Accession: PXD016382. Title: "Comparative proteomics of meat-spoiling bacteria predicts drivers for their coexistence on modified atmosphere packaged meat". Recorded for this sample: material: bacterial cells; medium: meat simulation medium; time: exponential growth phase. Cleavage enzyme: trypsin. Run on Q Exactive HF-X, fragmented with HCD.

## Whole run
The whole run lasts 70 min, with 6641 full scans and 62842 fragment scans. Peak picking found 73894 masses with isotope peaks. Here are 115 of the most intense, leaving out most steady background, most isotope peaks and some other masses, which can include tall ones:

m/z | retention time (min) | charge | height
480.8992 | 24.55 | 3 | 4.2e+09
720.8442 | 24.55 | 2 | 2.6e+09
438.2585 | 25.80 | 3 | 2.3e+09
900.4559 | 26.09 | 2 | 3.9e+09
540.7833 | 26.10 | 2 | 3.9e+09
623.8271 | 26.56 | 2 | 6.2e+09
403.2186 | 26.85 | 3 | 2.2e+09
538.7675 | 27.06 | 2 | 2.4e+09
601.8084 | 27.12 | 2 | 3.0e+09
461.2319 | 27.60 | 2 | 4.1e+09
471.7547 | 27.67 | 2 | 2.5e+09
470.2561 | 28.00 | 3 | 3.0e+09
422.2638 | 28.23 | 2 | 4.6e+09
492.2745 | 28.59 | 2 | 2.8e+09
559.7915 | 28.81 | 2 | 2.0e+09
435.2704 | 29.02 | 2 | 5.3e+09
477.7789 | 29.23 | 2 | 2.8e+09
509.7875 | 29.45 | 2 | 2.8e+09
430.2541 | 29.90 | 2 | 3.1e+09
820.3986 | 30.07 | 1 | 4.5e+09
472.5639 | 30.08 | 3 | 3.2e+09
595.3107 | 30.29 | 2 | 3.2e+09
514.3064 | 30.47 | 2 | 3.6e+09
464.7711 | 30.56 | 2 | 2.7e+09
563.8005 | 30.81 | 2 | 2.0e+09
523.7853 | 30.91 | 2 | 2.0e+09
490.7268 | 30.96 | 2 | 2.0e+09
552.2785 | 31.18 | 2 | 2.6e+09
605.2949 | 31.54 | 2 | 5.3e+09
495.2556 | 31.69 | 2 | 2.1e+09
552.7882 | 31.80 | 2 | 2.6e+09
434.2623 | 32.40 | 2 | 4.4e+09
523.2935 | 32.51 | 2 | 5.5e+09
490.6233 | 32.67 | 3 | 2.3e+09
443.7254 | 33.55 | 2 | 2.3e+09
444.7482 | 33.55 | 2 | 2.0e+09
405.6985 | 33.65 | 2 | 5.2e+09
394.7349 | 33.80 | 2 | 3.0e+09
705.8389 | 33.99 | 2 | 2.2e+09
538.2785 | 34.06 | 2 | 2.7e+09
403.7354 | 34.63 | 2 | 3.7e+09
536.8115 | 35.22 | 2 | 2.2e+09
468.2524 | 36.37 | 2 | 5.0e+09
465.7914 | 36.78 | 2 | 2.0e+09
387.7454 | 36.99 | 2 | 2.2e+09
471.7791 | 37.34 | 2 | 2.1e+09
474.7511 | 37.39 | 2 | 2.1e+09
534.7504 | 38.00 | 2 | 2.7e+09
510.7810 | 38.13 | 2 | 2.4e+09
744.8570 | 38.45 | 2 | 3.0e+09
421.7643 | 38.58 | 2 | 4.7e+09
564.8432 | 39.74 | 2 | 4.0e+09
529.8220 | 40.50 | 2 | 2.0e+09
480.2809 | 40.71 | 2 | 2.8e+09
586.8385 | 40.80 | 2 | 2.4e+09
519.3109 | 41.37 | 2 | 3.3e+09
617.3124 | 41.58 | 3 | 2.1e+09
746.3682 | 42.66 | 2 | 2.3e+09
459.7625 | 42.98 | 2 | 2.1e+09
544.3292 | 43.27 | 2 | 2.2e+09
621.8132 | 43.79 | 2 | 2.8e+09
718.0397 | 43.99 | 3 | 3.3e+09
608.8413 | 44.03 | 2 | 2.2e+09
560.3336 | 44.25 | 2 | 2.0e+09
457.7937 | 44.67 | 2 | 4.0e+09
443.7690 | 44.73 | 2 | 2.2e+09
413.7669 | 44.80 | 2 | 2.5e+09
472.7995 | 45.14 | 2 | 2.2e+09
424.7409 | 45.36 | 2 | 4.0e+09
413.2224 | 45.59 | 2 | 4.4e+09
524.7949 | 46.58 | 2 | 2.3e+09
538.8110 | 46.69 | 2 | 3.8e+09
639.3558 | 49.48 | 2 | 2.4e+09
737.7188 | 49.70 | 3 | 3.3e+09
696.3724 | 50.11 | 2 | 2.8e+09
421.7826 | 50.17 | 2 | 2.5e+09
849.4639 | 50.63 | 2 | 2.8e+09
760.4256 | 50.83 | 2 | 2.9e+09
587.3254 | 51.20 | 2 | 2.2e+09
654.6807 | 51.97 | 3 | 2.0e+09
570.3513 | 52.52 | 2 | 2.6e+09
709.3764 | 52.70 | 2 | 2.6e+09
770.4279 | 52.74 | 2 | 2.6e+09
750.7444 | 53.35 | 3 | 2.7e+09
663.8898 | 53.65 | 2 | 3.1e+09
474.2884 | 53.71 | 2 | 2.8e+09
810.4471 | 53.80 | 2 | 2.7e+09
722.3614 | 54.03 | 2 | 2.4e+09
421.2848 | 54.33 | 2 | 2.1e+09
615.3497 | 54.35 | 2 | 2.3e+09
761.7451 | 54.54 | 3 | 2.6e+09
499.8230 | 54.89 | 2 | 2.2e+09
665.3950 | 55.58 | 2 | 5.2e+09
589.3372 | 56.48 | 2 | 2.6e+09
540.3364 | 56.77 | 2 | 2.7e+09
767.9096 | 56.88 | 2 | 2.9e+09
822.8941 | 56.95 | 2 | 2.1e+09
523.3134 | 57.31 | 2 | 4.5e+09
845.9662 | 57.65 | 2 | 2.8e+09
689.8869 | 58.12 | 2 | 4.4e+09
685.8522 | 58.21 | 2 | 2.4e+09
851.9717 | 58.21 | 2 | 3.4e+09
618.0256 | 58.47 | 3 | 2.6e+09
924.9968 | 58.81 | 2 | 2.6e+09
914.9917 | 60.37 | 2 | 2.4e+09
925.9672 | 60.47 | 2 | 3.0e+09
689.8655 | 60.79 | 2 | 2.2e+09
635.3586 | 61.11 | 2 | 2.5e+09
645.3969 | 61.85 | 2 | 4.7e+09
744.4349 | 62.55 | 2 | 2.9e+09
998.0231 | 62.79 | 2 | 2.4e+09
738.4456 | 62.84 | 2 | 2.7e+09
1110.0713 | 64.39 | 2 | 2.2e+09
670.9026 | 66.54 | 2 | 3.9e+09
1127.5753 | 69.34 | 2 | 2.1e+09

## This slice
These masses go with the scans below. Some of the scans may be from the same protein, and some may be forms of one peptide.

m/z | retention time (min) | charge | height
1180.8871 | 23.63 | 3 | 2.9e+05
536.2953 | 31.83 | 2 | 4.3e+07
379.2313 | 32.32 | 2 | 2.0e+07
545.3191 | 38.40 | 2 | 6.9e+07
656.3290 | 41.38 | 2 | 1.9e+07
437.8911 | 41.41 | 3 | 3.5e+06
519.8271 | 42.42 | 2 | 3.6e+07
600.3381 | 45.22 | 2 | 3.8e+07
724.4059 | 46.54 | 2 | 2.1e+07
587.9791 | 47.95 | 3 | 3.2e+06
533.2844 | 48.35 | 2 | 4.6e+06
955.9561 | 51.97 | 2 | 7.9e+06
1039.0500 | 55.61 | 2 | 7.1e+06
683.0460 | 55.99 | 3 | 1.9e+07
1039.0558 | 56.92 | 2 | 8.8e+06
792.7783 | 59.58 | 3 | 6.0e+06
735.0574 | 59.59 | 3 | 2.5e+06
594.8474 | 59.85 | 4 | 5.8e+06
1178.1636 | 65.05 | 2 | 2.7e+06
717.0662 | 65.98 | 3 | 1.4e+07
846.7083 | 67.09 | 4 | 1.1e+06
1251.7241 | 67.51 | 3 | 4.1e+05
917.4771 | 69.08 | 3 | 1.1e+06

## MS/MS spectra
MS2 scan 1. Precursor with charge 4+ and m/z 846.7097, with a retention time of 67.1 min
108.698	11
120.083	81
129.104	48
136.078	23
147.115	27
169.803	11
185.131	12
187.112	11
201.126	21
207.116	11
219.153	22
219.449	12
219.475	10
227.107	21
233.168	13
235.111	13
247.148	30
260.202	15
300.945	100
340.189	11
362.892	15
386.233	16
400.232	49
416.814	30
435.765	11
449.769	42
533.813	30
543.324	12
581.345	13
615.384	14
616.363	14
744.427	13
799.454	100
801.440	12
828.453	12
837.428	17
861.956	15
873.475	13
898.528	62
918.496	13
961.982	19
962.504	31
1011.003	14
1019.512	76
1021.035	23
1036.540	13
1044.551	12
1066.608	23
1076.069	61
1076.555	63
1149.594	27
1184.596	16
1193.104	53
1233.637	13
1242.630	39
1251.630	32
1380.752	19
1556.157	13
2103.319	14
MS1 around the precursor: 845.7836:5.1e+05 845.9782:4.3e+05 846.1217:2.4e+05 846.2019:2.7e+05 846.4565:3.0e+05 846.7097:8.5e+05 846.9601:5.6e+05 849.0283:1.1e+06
Candidate peptides:
- VFAKPANAVVSFIDSIDDLKNTYEENQLLK with an M+2 precursor	99%
Labelled peaks: 147.115: y1, 260.202: y2, 615.384: y5, 744.427: y6, 873.475: y7, 1036.540: y8, 1251.630: y10, 918.496: y15++, 961.982: y16++, 1019.512: y17++, 1076.069: y18++, 1149.594: y19++, 1193.104: y20++, 1242.630: y21++, 247.148: b2, 543.324: b5, 799.454: b8, 400.232: b8++, 898.528: b9, 449.769: b9++, 129.104: y1-H2O, 1011.003: y17-NH3++, 1184.596: y20-NH3++, 1233.637: y21-H2O++, 1066.608: b11-H2O, 533.813: b11-H2O++, 219.153: a2, 201.126: SI internal, 207.116: SF-CO internal, 235.111: SF internal, 120.083: imm. F, 136.078: imm. Y

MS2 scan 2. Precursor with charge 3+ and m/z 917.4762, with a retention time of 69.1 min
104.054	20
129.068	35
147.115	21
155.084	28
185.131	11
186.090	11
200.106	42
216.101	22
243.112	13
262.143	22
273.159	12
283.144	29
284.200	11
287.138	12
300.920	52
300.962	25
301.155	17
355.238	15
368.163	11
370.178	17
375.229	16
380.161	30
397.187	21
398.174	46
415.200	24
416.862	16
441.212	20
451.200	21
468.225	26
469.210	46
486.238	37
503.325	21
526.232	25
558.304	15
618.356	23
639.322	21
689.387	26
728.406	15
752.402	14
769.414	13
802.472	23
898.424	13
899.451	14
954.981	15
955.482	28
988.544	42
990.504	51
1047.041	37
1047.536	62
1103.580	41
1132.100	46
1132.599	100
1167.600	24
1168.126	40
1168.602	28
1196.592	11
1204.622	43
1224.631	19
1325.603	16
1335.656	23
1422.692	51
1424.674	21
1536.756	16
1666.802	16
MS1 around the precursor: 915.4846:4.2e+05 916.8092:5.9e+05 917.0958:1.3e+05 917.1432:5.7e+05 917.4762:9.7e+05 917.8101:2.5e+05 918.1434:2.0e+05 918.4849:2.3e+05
Candidate peptides:
- AGATNAGLLALEMLSMTDGEIADKLDK with an M+2 precursor	99%
Labelled peaks: 147.115: y1, 262.143: y2, 375.229: y3, 503.325: y4, 618.356: y5, 689.387: y6, 802.472: y7, 988.544: y9, 1103.580: y10, 1204.622: y11, 1335.656: y12, 1422.692: y13, 1666.802: y15, 898.424: y16++, 954.981: y17++, 990.504: y18++, 1047.041: y19++, 1132.100: y21++, 1167.600: y22++, 1224.631: y23++, 129.068: b2, 200.106: b3, 301.155: b4, 415.200: b5, 486.238: b6, 283.144: b4-H2O, 397.187: b5-H2O, 398.174: b5-NH3, 468.225: b6-H2O, 469.210: b6-NH3, 526.232: b7-NH3, 639.322: b8-NH3, 752.402: b9-NH3, 273.159: a4, 185.131: LA internal, 186.090: NA internal, 216.101: TN internal, 243.112: NAG internal, 284.200: GLL internal, 287.138: ATN internal, 355.238: AGLL internal, 104.054: imm. M, 955.482: y17++ iso1, 1047.536: y19++ iso1, 1132.599: y21++ iso1

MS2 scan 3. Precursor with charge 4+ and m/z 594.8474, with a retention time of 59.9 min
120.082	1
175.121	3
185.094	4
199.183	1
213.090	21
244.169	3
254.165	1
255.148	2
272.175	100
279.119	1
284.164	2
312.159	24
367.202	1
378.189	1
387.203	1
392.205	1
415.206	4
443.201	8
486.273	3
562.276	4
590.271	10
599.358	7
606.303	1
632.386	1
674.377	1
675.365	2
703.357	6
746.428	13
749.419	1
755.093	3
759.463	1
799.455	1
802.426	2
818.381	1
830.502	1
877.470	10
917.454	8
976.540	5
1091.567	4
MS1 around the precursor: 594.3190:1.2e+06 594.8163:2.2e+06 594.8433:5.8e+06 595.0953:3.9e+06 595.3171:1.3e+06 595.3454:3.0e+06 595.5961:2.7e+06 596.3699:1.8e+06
Candidate peptides:
- IGIDRPFPGQTVINHVLGAFPK	60%
Labelled peaks: 244.169: y2, 632.386: y6, 755.093: y21+++, 799.455: b7, 120.082: imm. F

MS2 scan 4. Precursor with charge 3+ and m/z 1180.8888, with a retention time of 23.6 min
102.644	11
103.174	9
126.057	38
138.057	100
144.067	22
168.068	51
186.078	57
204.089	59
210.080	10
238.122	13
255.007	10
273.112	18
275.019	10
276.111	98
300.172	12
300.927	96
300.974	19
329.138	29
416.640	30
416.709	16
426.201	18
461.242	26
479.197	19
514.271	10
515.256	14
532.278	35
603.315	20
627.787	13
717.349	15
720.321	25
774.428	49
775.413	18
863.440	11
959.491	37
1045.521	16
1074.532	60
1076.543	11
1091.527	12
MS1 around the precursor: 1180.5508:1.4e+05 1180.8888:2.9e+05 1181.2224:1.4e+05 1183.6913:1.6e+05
Candidate peptides: unidentified

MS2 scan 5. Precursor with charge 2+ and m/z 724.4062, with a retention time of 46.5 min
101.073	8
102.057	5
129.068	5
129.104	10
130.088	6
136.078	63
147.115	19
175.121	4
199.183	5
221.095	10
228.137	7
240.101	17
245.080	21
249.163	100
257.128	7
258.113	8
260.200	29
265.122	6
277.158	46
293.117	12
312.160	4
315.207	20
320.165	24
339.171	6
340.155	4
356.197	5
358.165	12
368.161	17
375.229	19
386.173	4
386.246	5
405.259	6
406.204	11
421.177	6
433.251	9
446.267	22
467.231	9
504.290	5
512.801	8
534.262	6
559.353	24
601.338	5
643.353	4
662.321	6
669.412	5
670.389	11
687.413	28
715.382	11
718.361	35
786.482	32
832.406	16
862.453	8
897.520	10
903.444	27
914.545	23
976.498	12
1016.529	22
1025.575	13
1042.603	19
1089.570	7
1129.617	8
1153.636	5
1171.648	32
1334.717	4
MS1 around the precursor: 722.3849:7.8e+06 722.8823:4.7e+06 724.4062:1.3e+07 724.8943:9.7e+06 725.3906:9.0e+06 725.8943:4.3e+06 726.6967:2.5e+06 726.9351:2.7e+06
Candidate peptides:
- LYEQQVQLADLK	99%
Labelled peaks: 147.115: y1, 260.200: y2, 375.229: y3, 446.267: y4, 559.353: y5, 687.413: y6, 786.482: y7, 914.545: y8, 1042.603: y9, 1171.648: y10, 1334.717: y11, 277.158: b2, 406.204: b3, 534.262: b4, 662.321: b5, 129.104: y1-H2O, 130.088: y1-NH3, 670.389: y6-NH3, 897.520: y8-NH3, 1025.575: y9-NH3, 512.801: y9-H2O++, 1153.636: y10-H2O, 249.163: a2, 228.137: QV internal, 240.101: EQ-H2O internal, 257.128: QQ internal, 258.113: EQ internal, 265.122: YE-CO internal, 293.117: YE internal, 356.197: QQV internal, 368.161: EQQ-H2O internal, 386.173: EQQ internal, 421.177: YEQ internal, 101.073: imm. Q, 102.057: imm. E, 136.078: imm. Y
Likely also present: YGVIIANPPYGER, charge 2, m/z 724.89; its peaks: 175.121: y1, 221.095: b2, 320.165: b3, 433.251: b4, 718.361: y6, 832.406: y7, 903.444: y8, 1016.529: y9, 1129.617: y10

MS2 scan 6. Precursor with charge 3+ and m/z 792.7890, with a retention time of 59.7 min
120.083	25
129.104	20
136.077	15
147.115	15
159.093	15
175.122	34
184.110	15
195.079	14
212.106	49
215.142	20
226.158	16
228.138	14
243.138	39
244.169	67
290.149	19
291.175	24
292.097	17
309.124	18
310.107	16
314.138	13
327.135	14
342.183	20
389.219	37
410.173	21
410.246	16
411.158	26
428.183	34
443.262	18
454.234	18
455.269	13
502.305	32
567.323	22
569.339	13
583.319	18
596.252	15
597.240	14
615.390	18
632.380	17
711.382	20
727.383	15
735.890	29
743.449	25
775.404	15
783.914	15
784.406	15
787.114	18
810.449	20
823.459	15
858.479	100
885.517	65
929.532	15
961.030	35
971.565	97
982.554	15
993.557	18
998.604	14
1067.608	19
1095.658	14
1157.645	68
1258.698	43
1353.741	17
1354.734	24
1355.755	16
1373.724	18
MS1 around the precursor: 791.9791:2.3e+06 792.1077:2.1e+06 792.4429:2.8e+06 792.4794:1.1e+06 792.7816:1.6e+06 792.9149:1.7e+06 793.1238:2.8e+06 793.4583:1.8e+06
Candidate peptides:
- IGIDRPFPGQTVINHVLGAFPK	90%
Labelled peaks: 147.115: y1, 244.169: y2, 632.380: y6, 982.554: y9, 1095.658: y10, 823.459: b15++, 929.532: b17++, 993.557: b19++, 129.104: y1-H2O, 226.158: y2-H2O, 583.319: b11-NH3++, 787.114: parent-NH3+++, 120.083: imm. F
Likely also present: NPDTWIDQIIVDR, charge 2, m/z 792.92; its peaks: 175.122: y1, 212.106: b2, 290.149: y2, 327.135: b3, 389.219: y3, 428.183: b4, 502.305: y4, 615.390: y5, 743.449: y6, 858.479: y7, 971.565: y8, 1157.645: y9, 1258.698: y10, 1373.724: y11

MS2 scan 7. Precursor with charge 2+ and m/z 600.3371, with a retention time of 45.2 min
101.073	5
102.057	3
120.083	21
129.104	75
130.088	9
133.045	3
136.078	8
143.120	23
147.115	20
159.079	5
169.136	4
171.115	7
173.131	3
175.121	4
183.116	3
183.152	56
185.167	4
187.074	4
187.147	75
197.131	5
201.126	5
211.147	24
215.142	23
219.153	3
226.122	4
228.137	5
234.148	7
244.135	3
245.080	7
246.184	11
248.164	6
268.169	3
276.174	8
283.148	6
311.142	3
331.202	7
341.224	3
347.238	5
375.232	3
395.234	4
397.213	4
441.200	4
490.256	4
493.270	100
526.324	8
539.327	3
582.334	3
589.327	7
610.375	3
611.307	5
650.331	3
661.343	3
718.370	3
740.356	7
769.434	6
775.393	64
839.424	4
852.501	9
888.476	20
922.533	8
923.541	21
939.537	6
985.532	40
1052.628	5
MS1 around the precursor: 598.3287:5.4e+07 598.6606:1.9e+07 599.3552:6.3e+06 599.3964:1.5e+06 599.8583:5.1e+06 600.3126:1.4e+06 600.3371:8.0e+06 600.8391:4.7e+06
Candidate peptides:
- TLPIGEVDEVK	99%
Labelled peaks: 147.115: y1, 246.184: y2, 375.232: y3, 490.256: y4, 589.327: y5, 718.370: y6, 775.393: y7, 888.476: y8, 985.532: y9, 493.270: y9++, 215.142: b2, 129.104: y1-H2O, 130.088: y1-NH3, 197.131: b2-H2O, 187.147: a2, 143.120: IG-CO internal, 159.079: GE-CO internal, 171.115: IG internal, 183.152: LP-CO internal, 187.074: GE internal, 211.147: LP internal, 245.080: DE internal, 268.169: PIG internal, 397.213: PIGE internal, 611.307: PIGEVD internal, 102.057: imm. E

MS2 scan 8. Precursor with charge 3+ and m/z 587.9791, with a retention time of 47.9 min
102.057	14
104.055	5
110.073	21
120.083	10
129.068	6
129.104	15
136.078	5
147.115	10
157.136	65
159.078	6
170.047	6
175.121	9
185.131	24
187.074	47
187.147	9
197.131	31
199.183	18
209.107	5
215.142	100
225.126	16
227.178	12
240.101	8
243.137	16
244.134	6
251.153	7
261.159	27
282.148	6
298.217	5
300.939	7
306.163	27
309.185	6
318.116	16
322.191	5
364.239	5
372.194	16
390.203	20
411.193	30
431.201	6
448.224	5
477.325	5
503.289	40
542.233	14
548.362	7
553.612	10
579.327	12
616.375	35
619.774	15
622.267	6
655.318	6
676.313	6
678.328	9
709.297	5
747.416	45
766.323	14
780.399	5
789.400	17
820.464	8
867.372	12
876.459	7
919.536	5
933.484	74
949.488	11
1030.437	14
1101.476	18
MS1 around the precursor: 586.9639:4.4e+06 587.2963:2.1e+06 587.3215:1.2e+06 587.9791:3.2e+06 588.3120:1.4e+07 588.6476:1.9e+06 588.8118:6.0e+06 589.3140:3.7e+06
Candidate peptides:
- AILLLHAYTGSSNDMR	99%
Labelled peaks: 175.121: y1, 306.163: y2, 622.267: y5, 709.297: y6, 766.323: y7, 867.372: y8, 1030.437: y9, 1101.476: y10, 619.774: y11++, 676.313: y12++, 789.400: y14++, 185.131: b2, 298.217: b3, 542.233: y10-H2O++, 780.399: y14-H2O++, 157.136: a2, 322.191: LHA internal, 364.239: LLH internal, 477.325: LLLH internal, 104.055: imm. M, 110.073: imm. H, 136.078: imm. Y
Likely also present: EIGEMLLENK, charge 2, m/z 588.31; its peaks: 147.115: y1, 243.137: b2, 261.159: y2, 390.203: y3, 503.289: y4, 616.375: y5, 747.416: y6, 876.459: y7, 933.484: y8

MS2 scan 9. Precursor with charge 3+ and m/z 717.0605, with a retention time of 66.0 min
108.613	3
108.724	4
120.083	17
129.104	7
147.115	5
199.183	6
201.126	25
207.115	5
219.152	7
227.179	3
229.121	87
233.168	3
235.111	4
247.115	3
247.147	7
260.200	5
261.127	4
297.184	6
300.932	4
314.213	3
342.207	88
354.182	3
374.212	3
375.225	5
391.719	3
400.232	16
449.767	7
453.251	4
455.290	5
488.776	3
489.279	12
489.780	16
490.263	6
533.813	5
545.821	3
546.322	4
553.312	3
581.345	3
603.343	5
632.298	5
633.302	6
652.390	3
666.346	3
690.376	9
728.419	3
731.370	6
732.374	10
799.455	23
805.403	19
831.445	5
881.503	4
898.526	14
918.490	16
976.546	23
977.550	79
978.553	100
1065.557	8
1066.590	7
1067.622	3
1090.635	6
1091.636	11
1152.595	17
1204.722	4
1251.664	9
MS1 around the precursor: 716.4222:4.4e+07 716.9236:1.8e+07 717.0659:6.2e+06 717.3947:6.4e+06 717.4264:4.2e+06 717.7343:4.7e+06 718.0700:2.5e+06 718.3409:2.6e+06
Candidate peptides:
- VFAKPANAVVSFIDSIDDLK	90%
Labelled peaks: 147.115: y1, 260.200: y2, 375.225: y3, 603.343: y5, 690.376: y6, 805.403: y7, 918.490: y8, 1065.557: y9, 1152.595: y10, 1251.664: y11, 247.147: b2, 728.419: b7, 799.455: b8, 400.232: b8++, 898.526: b9, 449.767: b9++, 129.104: y1-H2O, 391.719: b8-NH3++, 881.503: b9-NH3, 533.813: b11-H2O++, 219.152: a2, 354.182: PANA internal, 453.251: PANAV internal, 120.083: imm. F

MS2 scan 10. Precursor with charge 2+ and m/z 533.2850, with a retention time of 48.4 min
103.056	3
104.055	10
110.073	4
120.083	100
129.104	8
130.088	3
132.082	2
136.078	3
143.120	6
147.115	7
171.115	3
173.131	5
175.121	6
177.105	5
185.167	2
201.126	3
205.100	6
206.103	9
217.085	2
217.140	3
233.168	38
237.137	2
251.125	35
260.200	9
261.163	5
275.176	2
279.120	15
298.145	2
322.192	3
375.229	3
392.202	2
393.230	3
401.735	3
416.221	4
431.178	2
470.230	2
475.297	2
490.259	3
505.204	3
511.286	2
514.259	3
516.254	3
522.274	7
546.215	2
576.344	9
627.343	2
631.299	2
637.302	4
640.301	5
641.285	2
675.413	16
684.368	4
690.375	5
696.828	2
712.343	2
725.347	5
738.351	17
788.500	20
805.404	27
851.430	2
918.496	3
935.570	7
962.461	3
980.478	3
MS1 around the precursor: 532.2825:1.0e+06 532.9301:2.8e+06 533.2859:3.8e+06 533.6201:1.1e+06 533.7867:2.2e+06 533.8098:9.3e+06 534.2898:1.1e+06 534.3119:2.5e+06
Compared with scan 9, the neutral mass is about 1083.60 Da lighter. Recurring here: that scan's y1, y2, y3, y6, y7 and y8.
Candidate peptides:
- FIDSIDDLK	99%
Labelled peaks: 147.115: y1, 260.200: y2, 375.229: y3, 490.259: y4, 690.375: y6, 805.404: y7, 918.496: y8, 261.163: b2, 129.104: y1-H2O, 130.088: y1-NH3, 233.168: a2, 173.131: SI-CO internal, 201.126: SI internal, 120.083: imm. F

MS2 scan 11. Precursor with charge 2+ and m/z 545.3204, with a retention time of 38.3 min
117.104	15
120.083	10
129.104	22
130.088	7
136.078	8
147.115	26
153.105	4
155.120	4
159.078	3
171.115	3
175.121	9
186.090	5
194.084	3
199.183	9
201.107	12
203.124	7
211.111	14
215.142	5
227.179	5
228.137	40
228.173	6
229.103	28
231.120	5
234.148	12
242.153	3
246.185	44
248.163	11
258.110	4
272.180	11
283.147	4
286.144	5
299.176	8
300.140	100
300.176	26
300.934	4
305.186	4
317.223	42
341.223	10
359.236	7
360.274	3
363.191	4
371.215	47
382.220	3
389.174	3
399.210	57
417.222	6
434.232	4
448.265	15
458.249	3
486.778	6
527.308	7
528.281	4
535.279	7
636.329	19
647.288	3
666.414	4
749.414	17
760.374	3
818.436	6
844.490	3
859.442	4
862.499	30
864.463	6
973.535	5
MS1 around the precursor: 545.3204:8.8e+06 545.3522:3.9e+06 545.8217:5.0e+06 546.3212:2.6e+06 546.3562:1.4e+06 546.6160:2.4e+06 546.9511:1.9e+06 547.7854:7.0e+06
Candidate peptides:
- VQLITTADTK	99%
Labelled peaks: 147.115: y1, 248.163: y2, 363.191: y3, 434.232: y4, 535.279: y5, 636.329: y6, 749.414: y7, 862.499: y8, 228.137: b2, 341.223: b3, 129.104: y1-H2O, 130.088: y1-NH3, 844.490: y8-H2O, 973.535: y9-NH3, 486.778: y9-H2O++, 211.111: b2-NH3, 389.174: TTAD internal

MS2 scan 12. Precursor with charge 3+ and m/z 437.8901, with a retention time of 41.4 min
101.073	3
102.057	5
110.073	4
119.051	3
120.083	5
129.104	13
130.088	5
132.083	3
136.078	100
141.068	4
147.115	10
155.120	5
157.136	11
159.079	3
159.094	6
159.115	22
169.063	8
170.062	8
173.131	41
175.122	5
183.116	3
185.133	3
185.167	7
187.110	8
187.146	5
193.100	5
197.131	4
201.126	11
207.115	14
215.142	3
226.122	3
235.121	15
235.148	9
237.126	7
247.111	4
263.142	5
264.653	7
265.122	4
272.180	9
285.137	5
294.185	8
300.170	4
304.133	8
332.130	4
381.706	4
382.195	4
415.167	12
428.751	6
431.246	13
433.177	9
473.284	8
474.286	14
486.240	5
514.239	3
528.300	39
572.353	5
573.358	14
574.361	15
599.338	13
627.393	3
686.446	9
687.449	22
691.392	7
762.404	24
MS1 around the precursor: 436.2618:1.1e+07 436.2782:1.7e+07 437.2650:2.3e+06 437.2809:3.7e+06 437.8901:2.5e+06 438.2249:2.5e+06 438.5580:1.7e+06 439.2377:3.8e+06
Candidate peptides:
- EGYTVYAPHFK	99%
Labelled peaks: 147.115: y1, 294.185: y2, 431.246: y3, 528.300: y4, 264.653: y4++, 599.338: y5, 300.170: y5++, 762.404: y6, 381.706: y6++, 129.104: y1-H2O, 130.088: y1-NH3, 169.063: b2-H2O, 332.130: b3-H2O, 433.177: b4-H2O, 102.057: a1, 159.079: a2, 173.131: TV-CO internal, 183.116: TV-H2O internal, 201.126: TV internal, 235.121: PH internal, 235.148: VY-CO internal, 237.126: YT-CO internal, 247.111: YT-H2O internal, 263.142: VY internal, 265.122: YT internal, 285.137: HF internal, 382.195: PHF internal, 110.073: imm. H, 120.083: imm. F, 136.078: imm. Y

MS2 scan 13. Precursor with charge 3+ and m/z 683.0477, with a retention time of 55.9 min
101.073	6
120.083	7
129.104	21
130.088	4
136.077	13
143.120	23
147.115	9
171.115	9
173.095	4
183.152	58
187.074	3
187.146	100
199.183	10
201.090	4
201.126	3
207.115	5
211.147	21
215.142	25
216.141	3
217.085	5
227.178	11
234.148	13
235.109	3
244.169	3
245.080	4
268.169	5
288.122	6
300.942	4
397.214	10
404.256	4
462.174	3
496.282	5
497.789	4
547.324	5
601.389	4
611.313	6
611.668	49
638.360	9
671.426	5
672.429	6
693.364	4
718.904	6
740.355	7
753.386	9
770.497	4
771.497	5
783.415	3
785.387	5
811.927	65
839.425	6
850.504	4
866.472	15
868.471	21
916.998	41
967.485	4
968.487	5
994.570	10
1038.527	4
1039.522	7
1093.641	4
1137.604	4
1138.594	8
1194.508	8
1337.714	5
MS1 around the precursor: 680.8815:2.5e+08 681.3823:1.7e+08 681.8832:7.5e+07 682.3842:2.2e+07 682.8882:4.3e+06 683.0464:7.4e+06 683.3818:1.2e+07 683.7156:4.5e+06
Relative to scan 7, this peptide measures about 847.46 Da heavier. Shared peaks include scan 7's b2 and y1. Moved by the same mass, divided by the ion's charge: that scan's y2 to 1093.641 (y10 here), y4 to 1337.714 (y12 here), y9++ to 916.998 (y17++ here).
Candidate peptides:
- TLPIGEVDEVKLDSFGLSK	99%
Labelled peaks: 147.115: y1, 234.148: y2, 404.256: y4, 638.360: y6, 753.386: y7, 866.472: y8, 994.570: y9, 497.789: y9++, 1093.641: y10, 547.324: y10++, 1337.714: y12, 783.415: y14++, 811.927: y15++, 868.471: y16++, 916.998: y17++, 611.668: y17+++, 215.142: b2, 129.104: y1-H2O, 130.088: y1-NH3, 187.146: a2, 143.120: IG-CO internal, 171.115: IG internal, 183.152: LP-CO internal, 187.074: GE internal, 201.126: LS internal, 207.115: SF-CO internal, 211.147: LP internal, 217.085: DE-CO internal, 235.109: SF internal, 245.080: DE internal, 268.169: PIG internal, 397.214: PIGE internal, 496.282: PIGEV internal, 611.313: PIGEVD internal, 120.083: imm. F

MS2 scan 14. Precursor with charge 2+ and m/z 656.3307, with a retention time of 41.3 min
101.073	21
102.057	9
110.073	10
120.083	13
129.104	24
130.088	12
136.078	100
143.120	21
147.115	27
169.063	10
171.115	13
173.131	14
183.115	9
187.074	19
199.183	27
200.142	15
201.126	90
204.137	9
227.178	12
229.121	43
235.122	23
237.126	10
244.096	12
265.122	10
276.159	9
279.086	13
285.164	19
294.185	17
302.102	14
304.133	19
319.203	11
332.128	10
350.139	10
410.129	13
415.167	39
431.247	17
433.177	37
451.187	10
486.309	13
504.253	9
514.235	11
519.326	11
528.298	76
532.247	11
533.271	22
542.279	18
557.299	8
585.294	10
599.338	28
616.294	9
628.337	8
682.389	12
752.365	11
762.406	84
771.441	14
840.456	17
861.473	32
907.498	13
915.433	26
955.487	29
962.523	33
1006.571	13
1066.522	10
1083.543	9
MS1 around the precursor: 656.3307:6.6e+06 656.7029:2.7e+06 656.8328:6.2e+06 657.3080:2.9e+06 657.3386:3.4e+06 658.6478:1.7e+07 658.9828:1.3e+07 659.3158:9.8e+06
The same neutral mass as scan 12, in a different charge state and at about the same time. Recurring here: that scan's y1, y2, y3, y4, y5 and y6.
Candidate peptides:
- EGYTVYAPHFK	99%
Labelled peaks: 147.115: y1, 294.185: y2, 431.247: y3, 528.298: y4, 599.338: y5, 762.406: y6, 861.473: y7, 962.523: y8, 187.074: b2, 350.139: b3, 451.187: b4, 129.104: y1-H2O, 130.088: y1-NH3, 169.063: b2-H2O, 332.128: b3-H2O, 433.177: b4-H2O, 532.247: b5-H2O, 102.057: a1, 173.131: TV-CO internal, 183.115: TV-H2O internal, 201.126: TV internal, 235.122: PH internal, 237.126: YT-CO internal, 265.122: YT internal, 110.073: imm. H, 120.083: imm. F, 136.078: imm. Y

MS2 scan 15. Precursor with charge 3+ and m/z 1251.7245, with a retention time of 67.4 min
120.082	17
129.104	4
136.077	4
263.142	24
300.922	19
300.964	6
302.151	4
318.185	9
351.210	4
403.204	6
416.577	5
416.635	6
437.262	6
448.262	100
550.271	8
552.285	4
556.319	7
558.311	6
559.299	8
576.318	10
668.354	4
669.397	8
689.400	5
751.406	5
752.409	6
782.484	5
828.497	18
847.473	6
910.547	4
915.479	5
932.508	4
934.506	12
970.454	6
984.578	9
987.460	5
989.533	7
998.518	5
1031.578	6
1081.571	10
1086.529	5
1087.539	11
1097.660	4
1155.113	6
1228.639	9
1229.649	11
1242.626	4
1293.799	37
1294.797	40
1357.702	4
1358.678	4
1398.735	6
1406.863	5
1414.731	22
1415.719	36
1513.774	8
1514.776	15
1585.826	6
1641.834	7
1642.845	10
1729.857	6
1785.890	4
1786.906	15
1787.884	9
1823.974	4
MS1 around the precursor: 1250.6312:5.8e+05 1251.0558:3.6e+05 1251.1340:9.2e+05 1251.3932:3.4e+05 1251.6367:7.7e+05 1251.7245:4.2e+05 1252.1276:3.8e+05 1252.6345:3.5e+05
Candidate peptides:
- ASGLQVIIAGAGGAAHLPGMVAAQTTLPVIGVPIESAALK with an M+3 precursor	60%
Labelled peaks: 828.497: y8, 984.578: y10, 1097.660: y11, 1293.799: y13, 1406.863: y14, 556.319: b6, 669.397: b7, 782.484: b8, 910.547: b10, 129.104: y1-H2O, 1357.702: b16-NH3, 1294.797: y13 iso1

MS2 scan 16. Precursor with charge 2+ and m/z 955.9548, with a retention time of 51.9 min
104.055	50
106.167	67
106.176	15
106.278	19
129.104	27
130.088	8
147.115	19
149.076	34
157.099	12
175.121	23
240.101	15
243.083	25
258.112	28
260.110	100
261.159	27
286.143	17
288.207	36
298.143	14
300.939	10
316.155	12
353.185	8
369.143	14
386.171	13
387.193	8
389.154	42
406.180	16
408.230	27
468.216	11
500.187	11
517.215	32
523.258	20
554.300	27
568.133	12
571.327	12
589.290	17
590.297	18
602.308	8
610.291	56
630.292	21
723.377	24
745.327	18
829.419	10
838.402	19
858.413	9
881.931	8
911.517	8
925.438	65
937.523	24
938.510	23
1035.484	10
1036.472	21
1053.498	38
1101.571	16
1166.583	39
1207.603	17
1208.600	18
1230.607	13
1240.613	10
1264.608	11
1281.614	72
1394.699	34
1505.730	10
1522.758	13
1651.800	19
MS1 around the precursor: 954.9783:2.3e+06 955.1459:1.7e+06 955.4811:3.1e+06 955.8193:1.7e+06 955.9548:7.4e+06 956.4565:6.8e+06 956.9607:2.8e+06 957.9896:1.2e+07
Candidate peptides:
- MQEQLDLQSDISDFNK	99%
Labelled peaks: 147.115: y1, 261.159: y2, 408.230: y3, 523.258: y4, 610.291: y5, 723.377: y6, 838.402: y7, 925.438: y8, 1053.498: y9, 1166.583: y10, 1281.614: y11, 1394.699: y12, 1522.758: y13, 1651.800: y14, 260.110: b2, 389.154: b3, 517.215: b4, 745.327: b6, 858.413: b7, 129.104: y1-H2O, 130.088: y1-NH3, 1035.484: y9-H2O, 1036.472: y9-NH3, 1505.730: y13-NH3, 243.083: b2-NH3, 500.187: b4-NH3, 240.101: QE-H2O internal, 258.112: QE internal, 298.143: SDI-H2O internal, 316.155: SDI internal, 386.171: QEQ internal, 104.055: imm. M
Likely also present: GVEVWLDRDHPESIEGGDELVLNER, charge 3, m/z 955.15; its peaks: 157.099: b2, 175.121: y1, 286.143: b3, 1101.571: y10, 1207.603: b10, 1230.607: y11

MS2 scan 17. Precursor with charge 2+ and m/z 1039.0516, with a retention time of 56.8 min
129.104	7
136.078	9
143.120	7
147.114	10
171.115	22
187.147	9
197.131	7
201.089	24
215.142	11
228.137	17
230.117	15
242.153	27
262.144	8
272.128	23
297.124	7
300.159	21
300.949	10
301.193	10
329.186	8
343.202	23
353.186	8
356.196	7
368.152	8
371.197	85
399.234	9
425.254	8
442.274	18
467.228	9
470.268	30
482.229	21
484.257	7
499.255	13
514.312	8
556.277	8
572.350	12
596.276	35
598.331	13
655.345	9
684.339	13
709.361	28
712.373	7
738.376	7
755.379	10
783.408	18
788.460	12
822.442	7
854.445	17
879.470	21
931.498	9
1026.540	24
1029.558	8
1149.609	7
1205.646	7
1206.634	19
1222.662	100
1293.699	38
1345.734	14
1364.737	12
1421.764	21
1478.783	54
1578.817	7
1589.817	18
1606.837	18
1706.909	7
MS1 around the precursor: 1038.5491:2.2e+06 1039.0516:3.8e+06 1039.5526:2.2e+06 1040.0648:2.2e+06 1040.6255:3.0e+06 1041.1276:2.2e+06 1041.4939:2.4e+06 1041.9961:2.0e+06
Candidate peptides:
- VAAEVQGGAAPVFGIINGYDK with an M+1 precursor	99%
Labelled peaks: 147.114: y1, 262.144: y2, 482.229: y4, 596.276: y5, 709.361: y6, 822.442: y7, 879.470: y8, 1026.540: y9, 1222.662: y11, 1293.699: y12, 1364.737: y13, 1421.764: y14, 1478.783: y15, 1606.837: y16, 171.115: b2, 242.153: b3, 371.197: b4, 470.268: b5, 598.331: b6, 655.345: b7, 712.373: b8, 783.408: b9, 854.445: b10, 129.104: y1-H2O, 1205.646: y11-NH3, 1589.817: y16-NH3, 353.186: b4-H2O, 143.120: a2, 343.202: a4, 442.274: a5, 1029.558: parent-H2O++, 197.131: PV internal, 201.089: AE internal, 228.137: VQ internal, 272.128: AAE internal, 300.159: AEV internal, 514.312: PVFGI internal, 136.078: imm. Y

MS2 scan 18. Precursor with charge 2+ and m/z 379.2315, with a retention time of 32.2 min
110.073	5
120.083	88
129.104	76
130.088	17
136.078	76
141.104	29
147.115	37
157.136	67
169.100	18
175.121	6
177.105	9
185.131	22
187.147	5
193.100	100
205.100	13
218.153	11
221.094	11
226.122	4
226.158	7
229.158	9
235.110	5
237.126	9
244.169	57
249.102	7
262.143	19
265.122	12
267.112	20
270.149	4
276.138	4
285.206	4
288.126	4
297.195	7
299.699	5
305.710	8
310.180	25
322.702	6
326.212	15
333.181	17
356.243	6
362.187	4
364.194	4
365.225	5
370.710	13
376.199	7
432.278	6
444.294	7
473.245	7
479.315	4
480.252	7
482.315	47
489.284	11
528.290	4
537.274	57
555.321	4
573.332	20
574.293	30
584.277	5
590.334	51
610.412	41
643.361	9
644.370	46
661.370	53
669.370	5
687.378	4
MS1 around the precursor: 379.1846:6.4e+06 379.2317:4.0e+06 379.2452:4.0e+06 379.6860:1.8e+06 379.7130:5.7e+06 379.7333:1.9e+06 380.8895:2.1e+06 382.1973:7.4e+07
Candidate peptides:
- IAESLPK	90%
Labelled peaks: 147.115: y1, 244.169: y2, 573.332: y5, 644.370: y6, 185.131: b2, 129.104: y1-H2O, 130.088: y1-NH3, 226.158: y2-H2O, 555.321: y5-H2O, 157.136: a2

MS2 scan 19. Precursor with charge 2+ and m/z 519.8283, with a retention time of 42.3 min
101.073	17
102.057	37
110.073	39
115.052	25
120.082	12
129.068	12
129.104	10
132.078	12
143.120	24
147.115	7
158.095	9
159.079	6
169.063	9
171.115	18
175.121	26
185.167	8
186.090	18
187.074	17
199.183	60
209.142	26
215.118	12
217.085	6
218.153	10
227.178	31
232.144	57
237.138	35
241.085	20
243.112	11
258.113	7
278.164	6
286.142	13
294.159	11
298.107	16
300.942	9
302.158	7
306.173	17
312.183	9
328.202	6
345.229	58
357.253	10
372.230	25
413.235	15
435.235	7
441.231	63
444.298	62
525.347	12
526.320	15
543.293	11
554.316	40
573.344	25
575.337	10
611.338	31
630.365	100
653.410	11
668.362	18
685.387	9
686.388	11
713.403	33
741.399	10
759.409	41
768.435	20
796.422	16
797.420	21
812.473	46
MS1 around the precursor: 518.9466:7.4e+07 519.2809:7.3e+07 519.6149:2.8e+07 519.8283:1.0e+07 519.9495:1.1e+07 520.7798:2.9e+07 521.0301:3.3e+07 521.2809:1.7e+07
Candidate peptides:
- IIVGLGNPGAK	99%
Labelled peaks: 147.115: y1, 218.153: y2, 372.230: y4, 543.293: y6, 713.403: y8, 812.473: y9, 227.178: b2, 129.104: y1-H2O, 199.183: a2
Likely also present: HVGFIGGQEGEVIGR, charge 3, m/z 518.95; its peaks: 175.121: y1, 232.144: y2, 237.138: b2, 294.159: b3, 345.229: y3, 441.231: b4, 444.298: y4, 554.316: b5, 573.344: y5, 611.338: b6, 630.365: y6, 668.362: b7, 759.409: y7, 796.422: b8

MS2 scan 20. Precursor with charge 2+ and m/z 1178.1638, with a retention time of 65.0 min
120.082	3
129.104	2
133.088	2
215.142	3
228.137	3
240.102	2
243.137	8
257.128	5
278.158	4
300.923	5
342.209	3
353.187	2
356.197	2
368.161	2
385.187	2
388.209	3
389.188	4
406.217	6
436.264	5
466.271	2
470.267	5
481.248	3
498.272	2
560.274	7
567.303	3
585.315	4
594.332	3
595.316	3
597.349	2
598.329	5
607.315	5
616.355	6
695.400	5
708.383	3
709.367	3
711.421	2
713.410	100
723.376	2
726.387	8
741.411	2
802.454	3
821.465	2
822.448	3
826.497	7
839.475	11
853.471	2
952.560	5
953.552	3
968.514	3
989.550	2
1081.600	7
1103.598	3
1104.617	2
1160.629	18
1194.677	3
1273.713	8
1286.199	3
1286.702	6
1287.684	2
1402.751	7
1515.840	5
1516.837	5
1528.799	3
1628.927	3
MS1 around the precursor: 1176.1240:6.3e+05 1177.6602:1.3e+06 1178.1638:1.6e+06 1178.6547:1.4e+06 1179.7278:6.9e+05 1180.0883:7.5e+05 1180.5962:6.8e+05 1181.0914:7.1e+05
Candidate peptides:
- IEVQQQLLEIGNYLPPIQMK with an M+1 precursor	99%
Labelled peaks: 278.158: y2, 406.217: y3, 616.355: y5, 713.410: y6, 826.497: y7, 989.550: y8, 1103.598: y9, 1160.629: y10, 1273.713: y11, 1402.751: y12, 1515.840: y13, 1628.927: y14, 243.137: b2, 342.209: b3, 470.267: b4, 598.329: b5, 726.387: b6, 839.475: b7, 952.560: b8, 1081.600: b9, 1194.677: b10, 1528.799: b13, 129.104: y1-H2O, 388.209: y3-H2O, 389.188: y3-NH3, 708.383: b6-H2O, 709.367: b6-NH3, 821.465: b7-H2O, 822.448: b7-NH3, 215.142: a2, 228.137: VQ internal, 257.128: QQ internal, 356.197: VQQ internal, 385.187: QQQ internal, 436.264: PPIQ internal, 498.272: QQQL internal, 567.303: PPIQM internal, 1516.837: y13 iso1

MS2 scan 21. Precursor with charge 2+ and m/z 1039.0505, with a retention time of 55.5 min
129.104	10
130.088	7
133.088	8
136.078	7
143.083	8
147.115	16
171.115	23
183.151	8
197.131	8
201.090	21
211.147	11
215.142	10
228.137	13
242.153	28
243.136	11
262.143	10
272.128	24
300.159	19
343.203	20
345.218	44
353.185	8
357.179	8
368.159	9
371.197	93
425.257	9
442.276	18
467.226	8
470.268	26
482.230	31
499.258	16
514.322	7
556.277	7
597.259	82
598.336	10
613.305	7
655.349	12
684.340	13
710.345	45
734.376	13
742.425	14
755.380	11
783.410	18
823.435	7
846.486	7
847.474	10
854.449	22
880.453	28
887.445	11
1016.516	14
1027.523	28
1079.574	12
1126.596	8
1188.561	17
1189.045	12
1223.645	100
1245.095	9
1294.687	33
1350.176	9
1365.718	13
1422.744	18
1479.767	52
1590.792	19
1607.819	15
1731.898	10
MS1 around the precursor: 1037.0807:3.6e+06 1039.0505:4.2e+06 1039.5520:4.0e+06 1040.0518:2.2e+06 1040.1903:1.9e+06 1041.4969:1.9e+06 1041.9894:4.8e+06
Candidate peptides:
- VAAEVQGGAAPVFGIIN(deam)GYDK	99%
Labelled peaks: 147.115: y1, 262.143: y2, 482.230: y4, 597.259: y5, 710.345: y6, 823.435: y7, 880.453: y8, 1027.523: y9, 1126.596: y10, 1223.645: y11, 1294.687: y12, 1365.718: y13, 1422.744: y14, 1479.767: y15, 1607.819: y16, 171.115: b2, 242.153: b3, 371.197: b4, 470.268: b5, 655.349: b7, 783.410: b9, 854.449: b10, 129.104: y1-H2O, 130.088: y1-NH3, 1590.792: y16-NH3, 353.185: b4-H2O, 343.203: a4, 143.083: AA internal, 197.131: PV internal, 201.090: AE internal, 228.137: VQ internal, 272.128: AAE internal, 300.159: AEV internal, 357.179: EVQ internal, 136.078: imm. Y

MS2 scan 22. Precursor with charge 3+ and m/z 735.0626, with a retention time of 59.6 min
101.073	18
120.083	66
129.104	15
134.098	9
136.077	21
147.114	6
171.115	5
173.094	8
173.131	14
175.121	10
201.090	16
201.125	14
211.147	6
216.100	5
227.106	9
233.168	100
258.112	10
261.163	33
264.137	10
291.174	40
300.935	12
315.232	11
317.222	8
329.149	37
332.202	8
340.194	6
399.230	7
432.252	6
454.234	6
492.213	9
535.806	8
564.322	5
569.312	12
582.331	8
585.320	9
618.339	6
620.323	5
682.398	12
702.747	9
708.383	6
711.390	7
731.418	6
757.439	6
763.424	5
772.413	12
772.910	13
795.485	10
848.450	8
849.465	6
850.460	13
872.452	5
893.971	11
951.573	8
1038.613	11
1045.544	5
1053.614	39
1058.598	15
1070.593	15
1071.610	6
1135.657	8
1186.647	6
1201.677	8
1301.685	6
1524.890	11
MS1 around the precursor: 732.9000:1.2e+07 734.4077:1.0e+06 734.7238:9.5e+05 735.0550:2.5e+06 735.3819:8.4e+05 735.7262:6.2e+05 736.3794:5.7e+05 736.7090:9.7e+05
Candidate peptides:
- LSTNSGVELDQPLHFFLER with an M+1 precursor	85%
- LSTN(deam)SGVELDQPLHFFLER	5%
The extra dalton could be deamidation or an isotope peak.
Labelled peaks (top candidate): 175.121: y1, 564.322: y4, 711.390: y5, 848.450: y6, 1058.598: y8, 1186.647: y9, 1301.685: y10, 772.413: y12++, 850.460: y14++, 893.971: y15++, 201.125: b2, 585.320: y9-NH3++, 173.131: a2, 399.230: GVEL internal, 454.234: LDQP internal, 101.073: imm. Q, 120.083: imm. F, 772.910: y12++ iso1

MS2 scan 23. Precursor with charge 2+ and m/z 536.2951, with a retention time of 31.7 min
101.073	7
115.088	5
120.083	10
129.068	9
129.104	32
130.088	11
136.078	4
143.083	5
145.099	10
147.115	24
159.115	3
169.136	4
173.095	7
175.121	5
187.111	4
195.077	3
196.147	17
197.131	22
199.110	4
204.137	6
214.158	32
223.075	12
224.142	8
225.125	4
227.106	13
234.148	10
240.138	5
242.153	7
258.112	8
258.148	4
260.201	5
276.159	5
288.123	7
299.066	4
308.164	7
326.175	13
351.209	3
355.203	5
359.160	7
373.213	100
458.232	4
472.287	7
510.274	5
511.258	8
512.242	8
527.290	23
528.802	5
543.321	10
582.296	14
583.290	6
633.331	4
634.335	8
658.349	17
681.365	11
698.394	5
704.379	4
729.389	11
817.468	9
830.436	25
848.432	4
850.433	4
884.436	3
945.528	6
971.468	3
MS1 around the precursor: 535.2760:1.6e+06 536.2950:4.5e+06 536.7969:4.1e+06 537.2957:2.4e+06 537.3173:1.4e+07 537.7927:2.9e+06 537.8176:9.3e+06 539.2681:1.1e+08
Candidate peptides:
- QITADAVPEK	99%
Labelled peaks: 147.115: y1, 276.159: y2, 373.213: y3, 472.287: y4, 543.321: y5, 658.349: y6, 729.389: y7, 830.436: y8, 242.153: b2, 129.104: y1-H2O, 130.088: y1-NH3, 258.148: y2-H2O, 355.203: y3-H2O, 224.142: b2-H2O, 225.125: b2-NH3, 326.175: b3-NH3, 511.258: b5-H2O, 512.242: b5-NH3, 582.296: b6-H2O, 681.365: b7-H2O, 101.073: a1, 214.158: a2, 527.290: parent-H2O++, 145.099: TA-CO internal, 169.136: VP-CO internal, 173.095: TA internal, 197.131: VP internal, 199.110: PE-CO internal, 227.106: PE internal, 258.112: ADA internal, 288.123: TAD internal, 359.160: TADA internal

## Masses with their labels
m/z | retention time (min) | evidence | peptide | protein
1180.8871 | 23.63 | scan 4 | unassigned | -
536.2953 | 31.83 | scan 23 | QITADAVPEK | mreC
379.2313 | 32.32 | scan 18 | IAESLPK | Alpha/beta fold hydrolase (A0AAW9JUP3)
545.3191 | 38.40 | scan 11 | VQLITTADTK | mreC
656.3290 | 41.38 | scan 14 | EGYTVYAPHFK | Alpha/beta fold hydrolase (A0AAW9JUP3)
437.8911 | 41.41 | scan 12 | EGYTVYAPHFK | Alpha/beta fold hydrolase (A0AAW9JUP3)
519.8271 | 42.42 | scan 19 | IIVGLGNPGAK | pth
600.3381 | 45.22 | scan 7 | TLPIGEVDEVK | mreC
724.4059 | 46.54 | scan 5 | LYEQQVQLADLK | mreC
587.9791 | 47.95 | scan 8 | AILLLHAYTGSSNDMR | Alpha/beta fold hydrolase (A0AAW9JUP3)
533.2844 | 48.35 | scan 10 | FIDSIDDLK | mreC
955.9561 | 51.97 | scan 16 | MQEQLDLQSDISDFNK | mreC
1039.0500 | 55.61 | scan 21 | VAAEVQGGAAPVFGIIN(deam)GYDK | mreC
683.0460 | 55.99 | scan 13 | TLPIGEVDEVKLDSFGLSK | mreC
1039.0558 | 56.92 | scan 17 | VAAEVQGGAAPVFGIINGYDK with an M+1 precursor | mreC
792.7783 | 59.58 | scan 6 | IGIDRPFPGQTVINHVLGAFPK | pth
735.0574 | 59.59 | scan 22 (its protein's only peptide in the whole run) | LSTNSGVELDQPLHFFLER with an M+1 precursor | iolG (rests on one peptide)
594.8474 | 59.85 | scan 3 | IGIDRPFPGQTVINHVLGAFPK (uncertain) | pth, if the peptide is right
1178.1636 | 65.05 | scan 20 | IEVQQQLLEIGNYLPPIQMK with an M+1 precursor | Alpha/beta fold hydrolase (A0AAW9JUP3)
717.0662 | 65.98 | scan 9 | VFAKPANAVVSFIDSIDDLK | mreC
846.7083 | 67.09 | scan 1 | VFAKPANAVVSFIDSIDDLKNTYEENQLLK with an M+2 precursor | mreC
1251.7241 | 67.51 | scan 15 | ASGLQVIIAGAGGAAHLPGMVAAQTTLPVIGVPIESAALK with an M+3 precursor (uncertain) | purE, if the peptide is right
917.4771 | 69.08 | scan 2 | AGATNAGLLALEMLSMTDGEIADKLDK with an M+2 precursor | purE

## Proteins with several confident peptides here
- Scans 1, 5, 7, 9, 10, 11, 13, 16, 17, 21 and 23: 10 peptides of Cell shape-determining protein MreC (mreC, A0AAW9K013). These scans cover residues 51-80, 86-97, 103-118, 171-180, 184-204, 213-222 and 238-256 of its 283 residues.
- Scans 6 and 19: 2 peptides of Peptidyl-tRNA hydrolase (pth, A0AAW9JTC1). These scans cover residues 3-13 and 131-152 of its 189 residues. Scan 3 may belong here too.
- Scans 8, 12, 14, 18 and 20: 4 peptides of Alpha/beta fold hydrolase (RAK27_00835, A0AAW9JUP3). These scans cover residues 18-33, 42-52, 150-156 and 159-178 of its 251 residues.